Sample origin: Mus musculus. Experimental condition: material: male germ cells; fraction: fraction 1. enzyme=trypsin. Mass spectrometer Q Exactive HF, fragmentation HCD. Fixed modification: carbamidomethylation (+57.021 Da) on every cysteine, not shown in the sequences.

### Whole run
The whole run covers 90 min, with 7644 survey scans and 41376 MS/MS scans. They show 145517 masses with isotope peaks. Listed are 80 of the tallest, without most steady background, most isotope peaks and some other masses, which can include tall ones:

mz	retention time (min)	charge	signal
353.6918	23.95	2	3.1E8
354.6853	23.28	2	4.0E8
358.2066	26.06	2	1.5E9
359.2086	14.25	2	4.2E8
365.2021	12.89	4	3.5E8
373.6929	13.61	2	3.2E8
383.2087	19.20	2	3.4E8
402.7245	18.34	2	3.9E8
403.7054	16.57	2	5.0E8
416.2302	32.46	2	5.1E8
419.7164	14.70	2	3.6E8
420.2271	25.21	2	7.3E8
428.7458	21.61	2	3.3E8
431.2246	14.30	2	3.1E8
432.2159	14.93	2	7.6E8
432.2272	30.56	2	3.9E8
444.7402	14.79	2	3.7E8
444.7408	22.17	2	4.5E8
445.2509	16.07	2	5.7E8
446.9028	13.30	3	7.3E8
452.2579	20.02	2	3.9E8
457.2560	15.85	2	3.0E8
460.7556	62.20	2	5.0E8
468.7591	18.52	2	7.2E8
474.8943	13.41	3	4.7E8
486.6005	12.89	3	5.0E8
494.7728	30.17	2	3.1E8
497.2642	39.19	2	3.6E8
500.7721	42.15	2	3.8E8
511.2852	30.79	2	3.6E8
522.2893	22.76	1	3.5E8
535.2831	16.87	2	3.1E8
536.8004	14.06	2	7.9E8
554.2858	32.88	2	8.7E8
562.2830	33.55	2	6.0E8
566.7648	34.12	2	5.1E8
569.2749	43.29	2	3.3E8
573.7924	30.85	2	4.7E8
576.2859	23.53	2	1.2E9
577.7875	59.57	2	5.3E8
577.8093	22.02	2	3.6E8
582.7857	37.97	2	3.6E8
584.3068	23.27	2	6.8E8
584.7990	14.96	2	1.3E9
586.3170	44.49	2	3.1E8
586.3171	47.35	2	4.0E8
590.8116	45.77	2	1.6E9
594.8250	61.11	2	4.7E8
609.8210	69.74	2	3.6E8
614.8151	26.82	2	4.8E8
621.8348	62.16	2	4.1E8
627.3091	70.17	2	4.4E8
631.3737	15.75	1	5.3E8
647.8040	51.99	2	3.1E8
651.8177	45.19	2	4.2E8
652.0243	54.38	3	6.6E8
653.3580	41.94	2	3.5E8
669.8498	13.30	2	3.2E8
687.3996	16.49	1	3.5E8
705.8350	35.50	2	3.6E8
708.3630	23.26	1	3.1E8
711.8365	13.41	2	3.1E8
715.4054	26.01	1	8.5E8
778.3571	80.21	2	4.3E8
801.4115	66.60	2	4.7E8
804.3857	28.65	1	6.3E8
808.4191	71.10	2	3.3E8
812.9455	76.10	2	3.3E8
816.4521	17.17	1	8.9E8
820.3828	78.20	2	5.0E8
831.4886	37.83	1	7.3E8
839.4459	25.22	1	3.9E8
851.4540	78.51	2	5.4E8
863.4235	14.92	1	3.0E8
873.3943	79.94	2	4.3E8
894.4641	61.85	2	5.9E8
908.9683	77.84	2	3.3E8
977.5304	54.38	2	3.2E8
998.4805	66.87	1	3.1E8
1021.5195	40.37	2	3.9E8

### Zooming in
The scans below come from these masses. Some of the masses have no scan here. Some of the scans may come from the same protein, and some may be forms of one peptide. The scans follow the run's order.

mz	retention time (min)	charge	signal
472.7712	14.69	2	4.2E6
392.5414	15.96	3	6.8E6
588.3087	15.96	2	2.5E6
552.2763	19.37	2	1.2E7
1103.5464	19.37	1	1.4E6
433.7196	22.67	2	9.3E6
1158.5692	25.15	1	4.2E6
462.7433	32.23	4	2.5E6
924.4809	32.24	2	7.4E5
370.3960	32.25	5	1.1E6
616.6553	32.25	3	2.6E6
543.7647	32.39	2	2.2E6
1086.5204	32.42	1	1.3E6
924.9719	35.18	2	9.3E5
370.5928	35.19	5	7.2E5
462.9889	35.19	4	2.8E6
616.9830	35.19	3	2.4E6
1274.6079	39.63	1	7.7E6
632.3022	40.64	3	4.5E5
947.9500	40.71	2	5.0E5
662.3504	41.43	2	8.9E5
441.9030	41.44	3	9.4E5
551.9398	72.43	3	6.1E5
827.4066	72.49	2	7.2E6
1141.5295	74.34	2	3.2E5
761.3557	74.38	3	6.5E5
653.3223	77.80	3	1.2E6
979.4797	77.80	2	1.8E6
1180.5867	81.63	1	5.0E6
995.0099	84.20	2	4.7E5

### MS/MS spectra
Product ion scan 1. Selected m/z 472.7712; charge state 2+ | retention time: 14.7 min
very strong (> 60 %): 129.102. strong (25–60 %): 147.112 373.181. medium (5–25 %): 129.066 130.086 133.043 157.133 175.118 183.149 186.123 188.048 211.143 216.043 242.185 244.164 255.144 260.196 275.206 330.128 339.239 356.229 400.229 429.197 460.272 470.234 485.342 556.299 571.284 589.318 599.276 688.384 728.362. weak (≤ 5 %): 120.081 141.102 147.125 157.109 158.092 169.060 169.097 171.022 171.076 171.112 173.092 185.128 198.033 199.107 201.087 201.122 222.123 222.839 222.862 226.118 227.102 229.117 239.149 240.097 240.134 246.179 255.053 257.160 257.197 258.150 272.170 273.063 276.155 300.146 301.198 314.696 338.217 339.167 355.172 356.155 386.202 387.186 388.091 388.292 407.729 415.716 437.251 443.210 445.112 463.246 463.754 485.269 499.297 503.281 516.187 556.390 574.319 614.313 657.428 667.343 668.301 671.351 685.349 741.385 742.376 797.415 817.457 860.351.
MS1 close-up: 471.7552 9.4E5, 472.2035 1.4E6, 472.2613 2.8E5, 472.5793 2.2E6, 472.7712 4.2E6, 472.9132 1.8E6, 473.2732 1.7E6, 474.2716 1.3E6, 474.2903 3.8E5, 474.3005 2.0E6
Leading candidate: AGKVEAEIK [99%]
Source protein: Structural maintenance of chromosomes protein 4 (Smc4, Q8CG47)
Matched peaks: b2 at 129.066, y1-H2O at 129.102, y1-NH3 at 130.086, y1 at 147.112, b3-H2O at 239.149, b3-NH3 at 240.134, y2-H2O at 242.185, b3 at 257.160, y2 at 260.196, int EAE at 330.128, b4-H2O at 338.217, b4 at 356.229, y7-NH3 2+ at 400.229, int VEAE at 429.197, y8 2+ at 437.251, int EAEI at 443.210, y4 at 460.272, b5 at 485.269, y5 at 589.318, b7-H2O at 667.343, y6-NH3 at 671.351, b7 at 685.349, y6 at 688.384

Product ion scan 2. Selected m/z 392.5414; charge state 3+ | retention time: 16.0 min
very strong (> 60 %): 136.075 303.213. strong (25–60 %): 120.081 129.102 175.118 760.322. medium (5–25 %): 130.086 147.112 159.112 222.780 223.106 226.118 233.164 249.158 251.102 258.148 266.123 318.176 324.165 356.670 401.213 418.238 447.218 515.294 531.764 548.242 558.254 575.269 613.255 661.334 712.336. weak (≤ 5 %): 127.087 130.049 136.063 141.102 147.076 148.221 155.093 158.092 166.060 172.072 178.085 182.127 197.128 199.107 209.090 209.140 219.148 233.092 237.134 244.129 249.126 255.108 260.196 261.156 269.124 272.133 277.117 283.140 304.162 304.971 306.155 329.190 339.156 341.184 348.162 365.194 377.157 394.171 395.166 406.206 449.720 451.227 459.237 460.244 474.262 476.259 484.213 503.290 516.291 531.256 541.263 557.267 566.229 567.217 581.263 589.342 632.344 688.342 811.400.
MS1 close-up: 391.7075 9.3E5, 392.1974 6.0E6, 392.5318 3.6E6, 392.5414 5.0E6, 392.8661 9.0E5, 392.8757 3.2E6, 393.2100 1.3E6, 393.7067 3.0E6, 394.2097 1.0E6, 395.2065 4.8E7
Leading candidate: LFERDPDKR [99%]
Source protein: Protein kinase C delta type (Prkcd, P28867)
Matched peaks: imm. F at 120.081, y1-NH3 at 158.092, y1 at 175.118, a2 at 233.164, y4 2+ at 258.148, b2 at 261.156, y2 at 303.213, y3-NH3 at 401.213, y3 at 418.238, y7-NH3 2+ at 449.720, int RDPD at 484.213, y4 at 515.294, y8 2+ at 531.764, int FERD at 548.242, b5 at 661.334
Another precursor seems to contribute: LYSVHQEGNK [z=3] - y1 at 147.112, y3 at 318.176, y4 at 447.218, y6 at 712.336, y7 at 811.400

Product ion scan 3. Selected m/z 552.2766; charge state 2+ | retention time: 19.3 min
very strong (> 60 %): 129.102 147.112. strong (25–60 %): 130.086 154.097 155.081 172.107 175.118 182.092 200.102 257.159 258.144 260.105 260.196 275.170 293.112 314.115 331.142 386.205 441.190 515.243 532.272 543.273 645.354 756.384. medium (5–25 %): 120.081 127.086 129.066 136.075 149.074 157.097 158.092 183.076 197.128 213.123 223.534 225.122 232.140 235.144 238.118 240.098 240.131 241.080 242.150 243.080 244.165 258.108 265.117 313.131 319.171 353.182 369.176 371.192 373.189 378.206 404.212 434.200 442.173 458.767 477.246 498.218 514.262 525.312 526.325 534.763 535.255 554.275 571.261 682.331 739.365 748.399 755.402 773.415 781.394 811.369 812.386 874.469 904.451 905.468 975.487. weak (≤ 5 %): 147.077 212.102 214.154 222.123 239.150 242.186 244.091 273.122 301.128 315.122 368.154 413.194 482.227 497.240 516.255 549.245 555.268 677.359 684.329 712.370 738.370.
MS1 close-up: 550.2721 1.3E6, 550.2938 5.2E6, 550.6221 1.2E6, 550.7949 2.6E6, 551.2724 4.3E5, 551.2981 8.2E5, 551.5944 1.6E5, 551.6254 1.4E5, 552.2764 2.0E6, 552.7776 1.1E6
Leading candidate: QAMQIQEQK [99%]
Source protein: Structural maintenance of chromosomes protein 4 (Smc4, Q8CG47)
Matched peaks: y1-H2O at 129.102, y1-NH3 at 130.086, y1 at 147.112, a2 at 172.107, b2-H2O at 182.092, b2-NH3 at 183.076, b2 at 200.102, int QI-CO at 214.154, int QE-H2O at 240.098, int QI at 242.150, y2-H2O at 257.159, int QE at 258.108, y2-NH3 at 258.144, int MQ at 260.105, y2 at 275.170, b3-H2O at 313.131, b3-NH3 at 314.115, b3 at 331.142, int IQE-H2O at 353.182, int IQE at 371.192, int MQI at 373.189, y6-H2O 2+ at 378.206, y3-H2O at 386.205, y3 at 404.212, b4-H2O at 441.190, b4-NH3 at 442.173, y4-H2O at 514.262, y4-NH3 at 515.243, y4 at 532.272, precursor-H2O 2+ at 543.273, b5-H2O at 554.275, y5 at 645.354, b6-H2O at 682.331, y6-H2O at 755.402, y6-NH3 at 756.384, y6 at 773.415, b7-H2O at 811.369, y7 at 904.451, y8 at 975.487

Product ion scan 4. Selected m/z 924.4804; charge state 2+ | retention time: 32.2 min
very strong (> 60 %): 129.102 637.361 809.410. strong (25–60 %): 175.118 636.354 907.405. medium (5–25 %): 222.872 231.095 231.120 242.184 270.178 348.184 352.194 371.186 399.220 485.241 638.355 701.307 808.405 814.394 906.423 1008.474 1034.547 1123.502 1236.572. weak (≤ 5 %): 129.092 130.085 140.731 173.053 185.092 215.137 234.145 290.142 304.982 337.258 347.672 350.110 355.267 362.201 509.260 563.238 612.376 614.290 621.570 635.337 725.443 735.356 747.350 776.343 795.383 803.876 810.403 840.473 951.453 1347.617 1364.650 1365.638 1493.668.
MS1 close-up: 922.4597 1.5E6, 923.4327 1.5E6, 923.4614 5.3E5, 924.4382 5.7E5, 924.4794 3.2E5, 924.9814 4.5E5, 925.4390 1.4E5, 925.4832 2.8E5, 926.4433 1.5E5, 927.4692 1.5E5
Leading candidate: LKLEQIDGHISEHNSK [99%]
Source protein: Structural maintenance of chromosomes protein 4 (Smc4, Q8CG47)
Matched peaks: y1-H2O at 129.102, y1-NH3 at 130.085, y2 at 234.145, b2 at 242.184, b3-H2O at 337.258, y3 at 348.184, b3 at 355.267, int LEQ at 371.186, y4 at 485.241, b9-NH3 2+ at 509.260, b5 at 612.376, y5 at 614.290, y6 at 701.307, b6 at 725.443, y13 2+ at 747.350, y14-NH3 2+ at 795.383, y14 2+ at 803.876, y7 at 814.394, b7 at 840.473, y8 at 951.453, y9 at 1008.474, b9 at 1034.547, y10 at 1123.502, y11 at 1236.572, y12-NH3 at 1347.617, y12 at 1364.650, y13 at 1493.668

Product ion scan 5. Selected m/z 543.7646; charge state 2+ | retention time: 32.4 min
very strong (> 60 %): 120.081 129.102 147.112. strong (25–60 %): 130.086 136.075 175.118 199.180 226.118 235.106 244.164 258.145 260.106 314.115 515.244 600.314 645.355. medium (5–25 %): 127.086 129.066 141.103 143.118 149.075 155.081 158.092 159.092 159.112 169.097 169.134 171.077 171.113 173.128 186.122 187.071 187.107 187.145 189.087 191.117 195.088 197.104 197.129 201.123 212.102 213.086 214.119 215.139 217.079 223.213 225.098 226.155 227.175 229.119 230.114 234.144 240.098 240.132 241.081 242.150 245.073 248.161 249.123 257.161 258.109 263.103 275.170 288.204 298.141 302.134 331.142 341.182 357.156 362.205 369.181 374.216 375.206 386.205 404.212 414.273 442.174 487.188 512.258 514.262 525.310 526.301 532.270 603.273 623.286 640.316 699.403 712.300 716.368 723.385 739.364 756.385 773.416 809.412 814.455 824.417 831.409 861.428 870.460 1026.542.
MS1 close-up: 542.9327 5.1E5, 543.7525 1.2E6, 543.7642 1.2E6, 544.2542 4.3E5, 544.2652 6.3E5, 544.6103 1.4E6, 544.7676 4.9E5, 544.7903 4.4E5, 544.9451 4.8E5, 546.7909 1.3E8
Compared with scan 3, this peptide measures about 17.02 Da lighter. Recurring here: scan 3's y1, y2, y3, y4, y5 and y6. Moved by the same mass: scan 3's b3 to 314.115.
Leading candidate: [-17.0265]-QAMQIQEQK [99%]
Source protein: Structural maintenance of chromosomes protein 4 (Smc4, Q8CG47)
Matched peaks: y1-H2O at 129.102, y1-NH3 at 130.086, y1 at 147.112, a2 at 155.081, y2-H2O at 257.161, y2-NH3 at 258.145, y2 at 275.170, b3 at 314.115, int AMQ at 331.142, y3-H2O at 386.205, y3 at 404.212, b4 at 442.174, y4-H2O at 514.262, y4-NH3 at 515.244, y4 at 532.270, y5 at 645.355, y6-NH3 at 756.385, y6 at 773.416
Another precursor seems to contribute: DFSHPQMPK [z=2] - y2 at 244.164, b2 at 263.103, y3 at 375.206, b4 at 487.188, y5 at 600.314, b6 at 712.300

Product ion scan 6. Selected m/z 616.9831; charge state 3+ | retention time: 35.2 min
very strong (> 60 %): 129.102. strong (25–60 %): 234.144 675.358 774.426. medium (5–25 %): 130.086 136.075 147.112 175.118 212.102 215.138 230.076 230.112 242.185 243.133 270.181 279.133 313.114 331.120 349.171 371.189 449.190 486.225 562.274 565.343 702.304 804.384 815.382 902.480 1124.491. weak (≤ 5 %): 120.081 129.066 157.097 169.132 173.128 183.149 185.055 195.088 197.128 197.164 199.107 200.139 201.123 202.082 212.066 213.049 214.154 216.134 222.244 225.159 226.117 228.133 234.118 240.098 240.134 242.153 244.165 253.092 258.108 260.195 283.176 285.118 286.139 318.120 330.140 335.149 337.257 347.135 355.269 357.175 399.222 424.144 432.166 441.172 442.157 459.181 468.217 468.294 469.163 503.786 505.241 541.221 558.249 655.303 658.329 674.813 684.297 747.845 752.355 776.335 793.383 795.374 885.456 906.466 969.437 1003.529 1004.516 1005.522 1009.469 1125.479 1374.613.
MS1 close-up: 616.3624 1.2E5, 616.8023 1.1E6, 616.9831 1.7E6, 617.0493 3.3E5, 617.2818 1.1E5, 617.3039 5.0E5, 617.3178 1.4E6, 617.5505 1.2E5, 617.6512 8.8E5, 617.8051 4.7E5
Compared with scan 4, this peptide measures about 0.98 Da heavier. Shared peaks include that scan's b2, b3 and y2. Moved by the same mass: that scan's y3 to 349.171, y4 to 486.225, y6 to 702.304, y7 to 815.382, y9 to 1009.469.
Leading candidate: LKLEQIDGHISEHN[+0.9840]SK [99%]
Source protein: Structural maintenance of chromosomes protein 4 (Smc4, Q8CG47)
Matched peaks: y1-H2O at 129.102, y1-NH3 at 130.086, y1 at 147.112, b3-H2O 2+ at 169.132, y2-H2O at 216.134, b2-NH3 at 225.159, y2 at 234.144, b2 at 242.185, int IDG at 286.139, b3-H2O at 337.257, y3 at 349.171, b3 at 355.269, int QID at 357.175, int LEQ at 371.189, y4-H2O at 468.217, int SEHN[+0.9840] at 469.163, y4 at 486.225, y9 2+ at 505.241, y12-NH3 2+ at 674.813, y6-H2O at 684.297, y6 at 702.304, y13 2+ at 747.845, y14-H2O 2+ at 795.374, y14 2+ at 804.384, y7 at 815.382, y9 at 1009.469, y10 at 1124.491

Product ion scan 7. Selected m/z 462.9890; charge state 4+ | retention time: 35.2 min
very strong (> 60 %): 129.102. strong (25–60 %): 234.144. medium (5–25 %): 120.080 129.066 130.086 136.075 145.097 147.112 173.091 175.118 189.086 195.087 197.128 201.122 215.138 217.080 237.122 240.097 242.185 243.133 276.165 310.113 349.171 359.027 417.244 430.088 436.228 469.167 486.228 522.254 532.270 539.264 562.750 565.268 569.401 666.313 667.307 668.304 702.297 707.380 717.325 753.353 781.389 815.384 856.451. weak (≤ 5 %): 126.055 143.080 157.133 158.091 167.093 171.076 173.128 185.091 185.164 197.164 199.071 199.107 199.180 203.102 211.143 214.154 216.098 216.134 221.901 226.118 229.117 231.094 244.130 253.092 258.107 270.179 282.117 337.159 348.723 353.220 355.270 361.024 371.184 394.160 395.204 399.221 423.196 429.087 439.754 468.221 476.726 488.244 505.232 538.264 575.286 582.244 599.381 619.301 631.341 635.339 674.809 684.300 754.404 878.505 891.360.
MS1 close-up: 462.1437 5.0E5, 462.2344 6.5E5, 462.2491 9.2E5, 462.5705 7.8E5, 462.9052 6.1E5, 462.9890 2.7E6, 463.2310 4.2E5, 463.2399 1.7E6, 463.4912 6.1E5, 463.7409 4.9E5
Same neutral mass as scan 6, in a different charge state and at about the same time. Shared peaks include scan 6's b3, y1, y2, y3, y4, y6, y7 and y9 2+.
Leading candidate: LKLEQIDGHISEHN[+0.9840]SK [99%]
Source protein: Structural maintenance of chromosomes protein 4 (Smc4, Q8CG47)
Matched peaks: y1-H2O at 129.102, y1-NH3 at 130.086, y1 at 147.112, y2-H2O at 216.134, y2 at 234.144, b2 at 242.185, int DGH at 310.113, y9 3+ at 337.159, y3 at 349.171, b3 at 355.270, int GHIS at 395.204, int IDGH at 423.196, y4-H2O at 468.221, int SEHN[+0.9840] at 469.167, y8 2+ at 476.726, y4 at 486.228, y9 2+ at 505.232, b14 3+ at 539.264, y10 2+ at 562.750, y11 2+ at 619.301, y12-NH3 2+ at 674.809, y6-H2O at 684.300, y6 at 702.297, y7 at 815.384

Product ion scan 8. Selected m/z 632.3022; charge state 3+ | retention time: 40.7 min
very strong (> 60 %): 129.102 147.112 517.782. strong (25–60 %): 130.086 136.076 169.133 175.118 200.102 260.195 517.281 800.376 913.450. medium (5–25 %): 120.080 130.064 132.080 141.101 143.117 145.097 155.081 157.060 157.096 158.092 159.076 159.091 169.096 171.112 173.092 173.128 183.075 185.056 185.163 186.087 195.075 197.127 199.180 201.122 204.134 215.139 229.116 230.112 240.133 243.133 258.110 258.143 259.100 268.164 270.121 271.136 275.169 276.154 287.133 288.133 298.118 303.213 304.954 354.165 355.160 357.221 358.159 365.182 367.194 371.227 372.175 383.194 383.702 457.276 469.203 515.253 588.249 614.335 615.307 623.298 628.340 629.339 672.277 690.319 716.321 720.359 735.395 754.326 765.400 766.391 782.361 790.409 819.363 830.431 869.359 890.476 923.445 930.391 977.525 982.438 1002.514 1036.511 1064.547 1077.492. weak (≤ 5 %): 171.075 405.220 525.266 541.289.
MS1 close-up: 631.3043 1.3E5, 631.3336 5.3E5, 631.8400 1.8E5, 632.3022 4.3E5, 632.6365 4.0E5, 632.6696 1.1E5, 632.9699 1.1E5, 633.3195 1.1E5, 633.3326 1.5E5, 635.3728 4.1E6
Leading candidate: KPEVSGSDILDNN[+0.9840]GTYGK [85%]; else KPEVSGSDILDN[+0.9840]NGTYGK [15%]
The fragments leave the site open.
Source protein: Protein kinase C delta type (Prkcd, P28867)
Matched peaks for the first candidate: y1-H2O at 129.102, y1-NH3 at 130.086, imm. Y at 136.076, y1 at 147.112, b3-H2O 2+ at 169.096, y2 at 204.134, y3 at 367.194, y5 at 525.266, b5 at 541.289, y7 at 754.326, b8-H2O at 782.361, b8 at 800.376, y8 at 869.359, b9 at 913.450, y9 at 982.438

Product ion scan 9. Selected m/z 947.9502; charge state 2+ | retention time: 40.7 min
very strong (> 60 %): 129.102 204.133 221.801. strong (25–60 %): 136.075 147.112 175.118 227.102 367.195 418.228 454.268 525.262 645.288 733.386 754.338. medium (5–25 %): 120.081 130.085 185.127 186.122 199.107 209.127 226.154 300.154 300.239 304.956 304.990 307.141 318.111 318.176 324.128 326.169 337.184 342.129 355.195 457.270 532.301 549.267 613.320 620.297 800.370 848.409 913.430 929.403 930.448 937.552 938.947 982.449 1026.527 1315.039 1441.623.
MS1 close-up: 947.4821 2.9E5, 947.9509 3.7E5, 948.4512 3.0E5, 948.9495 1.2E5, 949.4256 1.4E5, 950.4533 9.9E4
Same neutral mass as scan 8, in a different charge state and at about the same time. Shared peaks include scan 8's b8, y1, y2, y3, y5, y7 and y9.
Leading candidate: KPEVSGSDILDNN[+0.9840]GTYGK [95%]
Source protein: Protein kinase C delta type (Prkcd, P28867)
Matched peaks: y1-H2O at 129.102, y1-NH3 at 130.085, imm. Y at 136.075, y1 at 147.112, y2-H2O at 186.122, int PE-CO at 199.107, y2 at 204.133, b2-NH3 at 209.127, b2 at 226.154, int PE at 227.102, int PEV at 326.169, b3-H2O at 337.184, b3 at 355.195, y3 at 367.195, b4 at 454.268, y5 at 525.262, y7 at 754.338, b8 at 800.370, precursor-H2O 2+ at 938.947, y9 at 982.449, b10 at 1026.527, y14 at 1441.623

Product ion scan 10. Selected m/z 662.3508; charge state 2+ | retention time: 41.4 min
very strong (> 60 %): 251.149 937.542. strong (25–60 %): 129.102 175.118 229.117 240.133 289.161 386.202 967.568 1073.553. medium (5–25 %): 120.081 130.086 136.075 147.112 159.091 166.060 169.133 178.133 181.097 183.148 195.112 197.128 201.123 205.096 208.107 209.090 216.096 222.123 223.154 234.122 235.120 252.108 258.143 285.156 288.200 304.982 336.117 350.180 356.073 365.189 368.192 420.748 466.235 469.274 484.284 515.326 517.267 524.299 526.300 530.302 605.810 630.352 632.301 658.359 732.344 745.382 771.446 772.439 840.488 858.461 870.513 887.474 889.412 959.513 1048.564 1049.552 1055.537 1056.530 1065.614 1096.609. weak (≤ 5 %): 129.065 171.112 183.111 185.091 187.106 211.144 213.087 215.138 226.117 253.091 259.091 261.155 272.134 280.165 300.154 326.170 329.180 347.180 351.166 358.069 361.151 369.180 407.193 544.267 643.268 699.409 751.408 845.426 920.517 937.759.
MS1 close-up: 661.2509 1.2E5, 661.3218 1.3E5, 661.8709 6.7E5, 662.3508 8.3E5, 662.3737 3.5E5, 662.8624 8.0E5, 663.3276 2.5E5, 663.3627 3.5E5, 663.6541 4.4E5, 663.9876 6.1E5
Leading candidate: LHNTIIDIN[+0.9840]NR [99%]
Source protein: Structural maintenance of chromosomes protein 4 (Smc4, Q8CG47)
Matched peaks: y1 at 175.118, a2 at 223.154, b2 at 251.149, y2-NH3 at 272.134, y2 at 289.161, int NTI at 329.180, b3-H2O at 347.180, b3 at 365.189, b4 at 466.235, y4 at 517.267, y10 2+ at 605.810, y5 at 632.301, y6 at 745.382, y7 at 858.461, b8 at 920.517, y8 at 959.513, y9-H2O at 1055.537, y9-NH3 at 1056.530, y9 at 1073.553

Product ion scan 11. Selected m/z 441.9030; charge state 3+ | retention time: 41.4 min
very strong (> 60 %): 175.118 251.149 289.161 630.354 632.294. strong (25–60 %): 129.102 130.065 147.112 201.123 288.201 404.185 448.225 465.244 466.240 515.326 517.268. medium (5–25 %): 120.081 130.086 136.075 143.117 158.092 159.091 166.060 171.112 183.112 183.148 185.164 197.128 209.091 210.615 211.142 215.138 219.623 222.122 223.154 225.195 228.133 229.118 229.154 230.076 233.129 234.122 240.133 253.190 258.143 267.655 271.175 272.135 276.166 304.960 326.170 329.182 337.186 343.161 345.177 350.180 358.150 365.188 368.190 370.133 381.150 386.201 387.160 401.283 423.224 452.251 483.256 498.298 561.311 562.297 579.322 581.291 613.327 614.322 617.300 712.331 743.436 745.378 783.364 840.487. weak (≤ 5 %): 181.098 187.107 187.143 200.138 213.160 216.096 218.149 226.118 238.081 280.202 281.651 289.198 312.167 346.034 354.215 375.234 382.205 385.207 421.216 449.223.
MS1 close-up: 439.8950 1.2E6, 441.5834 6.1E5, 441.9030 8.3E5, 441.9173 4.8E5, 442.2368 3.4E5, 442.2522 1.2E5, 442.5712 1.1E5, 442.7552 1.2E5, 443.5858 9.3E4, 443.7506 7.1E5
Same neutral mass as scan 10, at another charge and at about the same time. The peaks in common include that scan's b2, b3, b4, y1, y2, y4, y5 and y6.
Leading candidate: LHNTIIDIN[+0.9840]NR [98%]
Source protein: Structural maintenance of chromosomes protein 4 (Smc4, Q8CG47)
Matched peaks: y1-NH3 at 158.092, y1 at 175.118, a2 at 223.154, b2 at 251.149, y2-NH3 at 272.135, b5-NH3 2+ at 281.651, y2 at 289.161, int NTI at 329.182, int IN[+0.9840]N at 343.161, b3 at 365.188, y3-NH3 at 387.160, y3 at 404.185, y7-NH3 2+ at 421.216, b4-H2O at 448.225, b8-NH3 2+ at 452.251, b4 at 466.240, y4 at 517.268, b5-H2O at 561.311, b5-NH3 at 562.297, b5 at 579.322, y5 at 632.294, y6 at 745.378

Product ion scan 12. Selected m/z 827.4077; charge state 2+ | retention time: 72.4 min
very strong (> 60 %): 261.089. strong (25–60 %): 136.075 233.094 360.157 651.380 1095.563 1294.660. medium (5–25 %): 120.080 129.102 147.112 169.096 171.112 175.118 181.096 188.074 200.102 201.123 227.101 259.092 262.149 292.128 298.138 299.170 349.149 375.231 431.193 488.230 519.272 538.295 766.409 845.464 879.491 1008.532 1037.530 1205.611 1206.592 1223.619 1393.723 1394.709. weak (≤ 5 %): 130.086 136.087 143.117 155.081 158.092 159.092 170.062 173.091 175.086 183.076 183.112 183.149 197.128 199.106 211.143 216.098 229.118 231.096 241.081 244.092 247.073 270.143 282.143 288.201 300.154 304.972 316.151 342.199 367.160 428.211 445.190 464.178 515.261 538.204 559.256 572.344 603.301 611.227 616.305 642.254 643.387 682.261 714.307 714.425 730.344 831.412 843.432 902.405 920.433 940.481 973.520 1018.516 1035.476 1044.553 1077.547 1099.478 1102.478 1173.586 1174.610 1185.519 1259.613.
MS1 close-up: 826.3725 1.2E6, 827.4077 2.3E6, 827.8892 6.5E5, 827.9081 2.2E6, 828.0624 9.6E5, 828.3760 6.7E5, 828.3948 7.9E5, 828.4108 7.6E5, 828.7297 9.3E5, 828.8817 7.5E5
Leading candidate: MEVAQSELDIYLSR [99%]
Source protein: Structural maintenance of chromosomes protein 4 (Smc4, Q8CG47)
Matched peaks: imm. Y at 136.075, int VA-CO at 143.117, y1-NH3 at 158.092, int VA at 171.112, y1 at 175.118, int LS-H2O at 183.112, int AQ at 200.102, int LS at 201.123, int QS at 216.098, int EV at 229.118, a2 at 233.094, b2 at 261.089, y2 at 262.149, int EVA-H2O at 282.143, int VAQ at 299.170, int EVA at 300.154, int LDI at 342.199, b3 at 360.157, y3 at 375.231, int EVAQ at 428.211, b4 at 431.193, int SELD at 445.190, y4 at 538.295, b5 at 559.256, y5 at 651.380, y6 at 766.409, y7 at 879.491, y8 at 1008.532, y9-H2O at 1077.547, y9 at 1095.563, y10-H2O at 1205.611, y10-NH3 at 1206.592, y10 at 1223.619, y11 at 1294.660, y12 at 1393.723

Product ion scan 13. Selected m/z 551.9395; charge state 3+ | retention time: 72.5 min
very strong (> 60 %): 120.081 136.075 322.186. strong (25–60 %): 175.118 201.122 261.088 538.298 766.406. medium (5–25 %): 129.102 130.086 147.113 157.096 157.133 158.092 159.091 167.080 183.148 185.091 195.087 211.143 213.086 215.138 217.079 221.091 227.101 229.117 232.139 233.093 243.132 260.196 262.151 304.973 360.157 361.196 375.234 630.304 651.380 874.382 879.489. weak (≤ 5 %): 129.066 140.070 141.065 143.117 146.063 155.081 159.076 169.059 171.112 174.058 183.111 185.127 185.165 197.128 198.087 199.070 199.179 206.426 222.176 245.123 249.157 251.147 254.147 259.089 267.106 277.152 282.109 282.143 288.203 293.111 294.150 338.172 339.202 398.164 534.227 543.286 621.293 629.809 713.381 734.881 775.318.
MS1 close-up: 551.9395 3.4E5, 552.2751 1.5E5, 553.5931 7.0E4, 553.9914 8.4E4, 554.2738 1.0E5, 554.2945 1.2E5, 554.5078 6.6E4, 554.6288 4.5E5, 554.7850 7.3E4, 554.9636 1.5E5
The same neutral mass as scan 12, in a different charge state and at about the same time. The peaks in common include that scan's b3, y1, y2, y3, y4, y5, y6 and y7.
Leading candidate: MEVAQSELDIYLSR [99%]
Source protein: Structural maintenance of chromosomes protein 4 (Smc4, Q8CG47)
Matched peaks: imm. Y at 136.075, y1-NH3 at 158.092, y1 at 175.118, a2 at 233.093, y2-NH3 at 245.123, b2 at 261.088, y2 at 262.151, b3 at 360.157, y3 at 375.234, y4 at 538.298, y5 at 651.380, y6 at 766.406, b7 at 775.318, y7 at 879.489

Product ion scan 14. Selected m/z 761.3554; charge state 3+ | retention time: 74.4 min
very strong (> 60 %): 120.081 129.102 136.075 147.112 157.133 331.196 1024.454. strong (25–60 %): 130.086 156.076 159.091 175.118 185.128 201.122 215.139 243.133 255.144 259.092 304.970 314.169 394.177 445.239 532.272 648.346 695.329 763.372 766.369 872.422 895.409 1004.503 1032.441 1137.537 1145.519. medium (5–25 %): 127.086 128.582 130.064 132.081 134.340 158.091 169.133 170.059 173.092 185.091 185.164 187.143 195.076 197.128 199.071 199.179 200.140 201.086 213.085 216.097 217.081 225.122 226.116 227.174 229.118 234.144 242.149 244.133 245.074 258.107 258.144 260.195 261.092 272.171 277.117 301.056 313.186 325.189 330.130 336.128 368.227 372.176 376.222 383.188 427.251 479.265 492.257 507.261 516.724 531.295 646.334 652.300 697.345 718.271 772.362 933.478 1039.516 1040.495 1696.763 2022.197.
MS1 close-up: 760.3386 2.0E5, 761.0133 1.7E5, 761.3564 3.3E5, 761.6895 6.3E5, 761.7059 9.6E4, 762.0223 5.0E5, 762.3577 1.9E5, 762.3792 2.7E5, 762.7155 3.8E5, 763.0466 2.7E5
Leading candidate: WKDLDNMELIEEAYSNPSK [99%]
Source protein: Protein mono-ADP-ribosyltransferase PARP12 (Parp12, Q8BZ20)
Matched peaks: y1-H2O at 129.102, y1-NH3 at 130.086, imm. Y at 136.075, y1 at 147.112, imm. W at 159.091, y2 at 234.144, y3-H2O at 313.186, y3-NH3 at 314.169, int EEA at 330.130, y3 at 331.196, int IEE at 372.176, y4 at 445.239, b8 2+ at 516.724, y5 at 532.272, y6 at 695.329, y7 at 766.369, b6 at 772.362, y8 at 895.409, y9 at 1024.454, b8 at 1032.441, y10 at 1137.537, b9 at 1145.519

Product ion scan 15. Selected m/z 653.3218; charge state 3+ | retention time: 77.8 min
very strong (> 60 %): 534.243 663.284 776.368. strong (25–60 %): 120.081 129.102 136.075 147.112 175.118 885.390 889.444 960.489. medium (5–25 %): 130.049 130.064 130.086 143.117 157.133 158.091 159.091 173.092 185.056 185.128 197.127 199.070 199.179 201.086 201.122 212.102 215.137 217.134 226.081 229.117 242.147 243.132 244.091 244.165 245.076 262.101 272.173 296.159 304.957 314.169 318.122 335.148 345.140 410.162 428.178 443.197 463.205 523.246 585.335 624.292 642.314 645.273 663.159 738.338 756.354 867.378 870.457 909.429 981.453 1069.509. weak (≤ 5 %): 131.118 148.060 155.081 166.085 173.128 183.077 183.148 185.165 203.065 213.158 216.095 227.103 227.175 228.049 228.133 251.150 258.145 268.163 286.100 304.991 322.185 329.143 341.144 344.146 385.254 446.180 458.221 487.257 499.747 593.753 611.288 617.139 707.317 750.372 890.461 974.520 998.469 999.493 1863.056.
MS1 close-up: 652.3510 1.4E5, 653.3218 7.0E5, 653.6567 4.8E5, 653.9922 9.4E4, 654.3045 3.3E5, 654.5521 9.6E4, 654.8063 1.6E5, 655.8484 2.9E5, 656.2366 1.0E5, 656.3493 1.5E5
Leading candidate: NPESITNEIALLEAQCR [99%]
Source protein: Structural maintenance of chromosomes protein 4 (Smc4, Q8CG47)
Matched peaks: int IA-CO at 157.133, y1-NH3 at 158.091, int EA-CO at 173.092, int SI-CO at 173.128, y1 at 175.118, int EA-H2O at 183.077, int IA at 185.128, int IT-H2O at 197.127, int LL-CO at 199.179, int EA at 201.086, int SI at 201.122, b2 at 212.102, int IT at 215.137, int TN at 216.095, int NE-H2O at 226.081, int PE at 227.103, int LL at 227.175, int EI at 243.132, int NE at 244.091, int EIA-H2O at 296.159, int EIA at 314.169, y2-NH3 at 318.122, int EAQ at 329.143, y2 at 335.148, b3 at 341.144, int TNE at 345.140, b4-H2O at 410.162, b4 at 428.178, y3-NH3 at 446.180, int ITNE at 458.221, y3 at 463.205, b5-H2O at 523.246, y4 at 534.243, b6-H2O at 624.292, y5-H2O at 645.273, y5 at 663.284, b7-H2O at 738.338, b7 at 756.354, y6 at 776.368, b8-H2O at 867.378, b8 at 885.390, y7 at 889.444, y8 at 960.489, b9-NH3 at 981.453, b9 at 998.469, b10 at 1069.509

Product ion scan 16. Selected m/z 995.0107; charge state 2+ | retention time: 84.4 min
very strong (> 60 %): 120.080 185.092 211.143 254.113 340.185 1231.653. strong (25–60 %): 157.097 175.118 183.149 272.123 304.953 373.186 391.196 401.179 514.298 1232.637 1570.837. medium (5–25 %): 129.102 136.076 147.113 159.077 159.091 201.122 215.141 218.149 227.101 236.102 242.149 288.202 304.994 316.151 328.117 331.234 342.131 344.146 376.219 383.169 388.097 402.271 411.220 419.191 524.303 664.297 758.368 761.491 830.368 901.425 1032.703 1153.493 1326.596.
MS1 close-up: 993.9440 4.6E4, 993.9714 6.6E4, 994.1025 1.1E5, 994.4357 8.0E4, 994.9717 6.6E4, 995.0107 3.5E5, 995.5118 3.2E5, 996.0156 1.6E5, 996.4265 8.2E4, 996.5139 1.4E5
Leading candidate: SPSFPLEPEDEVFLAIAK [99%]
Source protein: TBC1 domain family member 7 (Tbc1d7, Q9D0K0)
Matched peaks: imm. F at 120.080, y1-H2O at 129.102, y1 at 147.113, a2 at 157.097, int PL-CO at 183.149, b2 at 185.092, y2-NH3 at 201.122, int PL at 211.143, y2 at 218.149, int EP at 227.101, b3-H2O at 254.113, b3 at 272.123, y3 at 331.234, int PLE at 340.185, int PED at 342.131, int DEV at 344.146, a4 at 391.196, b4-H2O at 401.179, y4 at 402.271, b4 at 419.191, b7 at 758.368, y7 at 761.491, y11 at 1231.653, y14 at 1570.837

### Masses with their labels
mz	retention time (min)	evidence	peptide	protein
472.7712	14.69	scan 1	AGKVEAEIK	Smc4
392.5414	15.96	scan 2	LFERDPDKR	Prkcd
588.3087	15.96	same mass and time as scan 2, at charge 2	LFERDPDKR	Prkcd
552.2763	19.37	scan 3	QAMQIQEQK	Smc4
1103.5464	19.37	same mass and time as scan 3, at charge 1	QAMQIQEQK	Smc4
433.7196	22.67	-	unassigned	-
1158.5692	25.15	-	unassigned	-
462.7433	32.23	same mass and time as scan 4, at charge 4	LKLEQIDGHISEHNSK	Smc4
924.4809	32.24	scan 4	LKLEQIDGHISEHNSK	Smc4
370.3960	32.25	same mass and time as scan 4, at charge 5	LKLEQIDGHISEHNSK	Smc4
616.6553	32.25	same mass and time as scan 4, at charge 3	LKLEQIDGHISEHNSK	Smc4
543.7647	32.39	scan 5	[-17.0265]-QAMQIQEQK	Smc4
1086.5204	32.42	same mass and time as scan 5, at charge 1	[-17.0265]-QAMQIQEQK	Smc4
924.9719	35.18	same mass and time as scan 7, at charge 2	LKLEQIDGHISEHN[+0.9840]SK	Smc4
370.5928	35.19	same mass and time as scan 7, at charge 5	LKLEQIDGHISEHN[+0.9840]SK	Smc4
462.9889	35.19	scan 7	LKLEQIDGHISEHN[+0.9840]SK	Smc4
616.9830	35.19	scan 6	LKLEQIDGHISEHN[+0.9840]SK	Smc4
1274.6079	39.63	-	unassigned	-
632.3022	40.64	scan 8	KPEVSGSDILDNN[+0.9840]GTYGK (site uncertain)	Prkcd
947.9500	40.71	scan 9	KPEVSGSDILDNN[+0.9840]GTYGK	Prkcd
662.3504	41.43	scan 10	LHNTIIDIN[+0.9840]NR	Smc4
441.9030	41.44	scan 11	LHNTIIDIN[+0.9840]NR	Smc4
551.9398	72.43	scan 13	MEVAQSELDIYLSR	Smc4
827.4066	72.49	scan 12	MEVAQSELDIYLSR	Smc4
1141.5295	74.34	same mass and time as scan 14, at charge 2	WKDLDNMELIEEAYSNPSK	Parp12
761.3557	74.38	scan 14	WKDLDNMELIEEAYSNPSK	Parp12
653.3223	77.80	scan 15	NPESITNEIALLEAQCR	Smc4
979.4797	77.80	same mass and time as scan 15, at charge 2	NPESITNEIALLEAQCR	Smc4
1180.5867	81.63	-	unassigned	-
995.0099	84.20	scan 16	SPSFPLEPEDEVFLAIAK	Tbc1d7

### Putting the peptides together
- Scans 1, 3, 4, 5, 6, 7, 10, 11, 12, 13 and 15: 6 peptides of Structural maintenance of chromosomes protein 4 (Smc4, Q8CG47). These scans cover residues 497-510, 787-795, 875-883, 885-895, 1014-1029 and 1066-1082 of its 1286 residues.
- Scans 2, 8 and 9: 2 peptides of Protein kinase C delta type (Prkcd, P28867). These scans cover residues 317-334 and 580-588 of its 674 residues.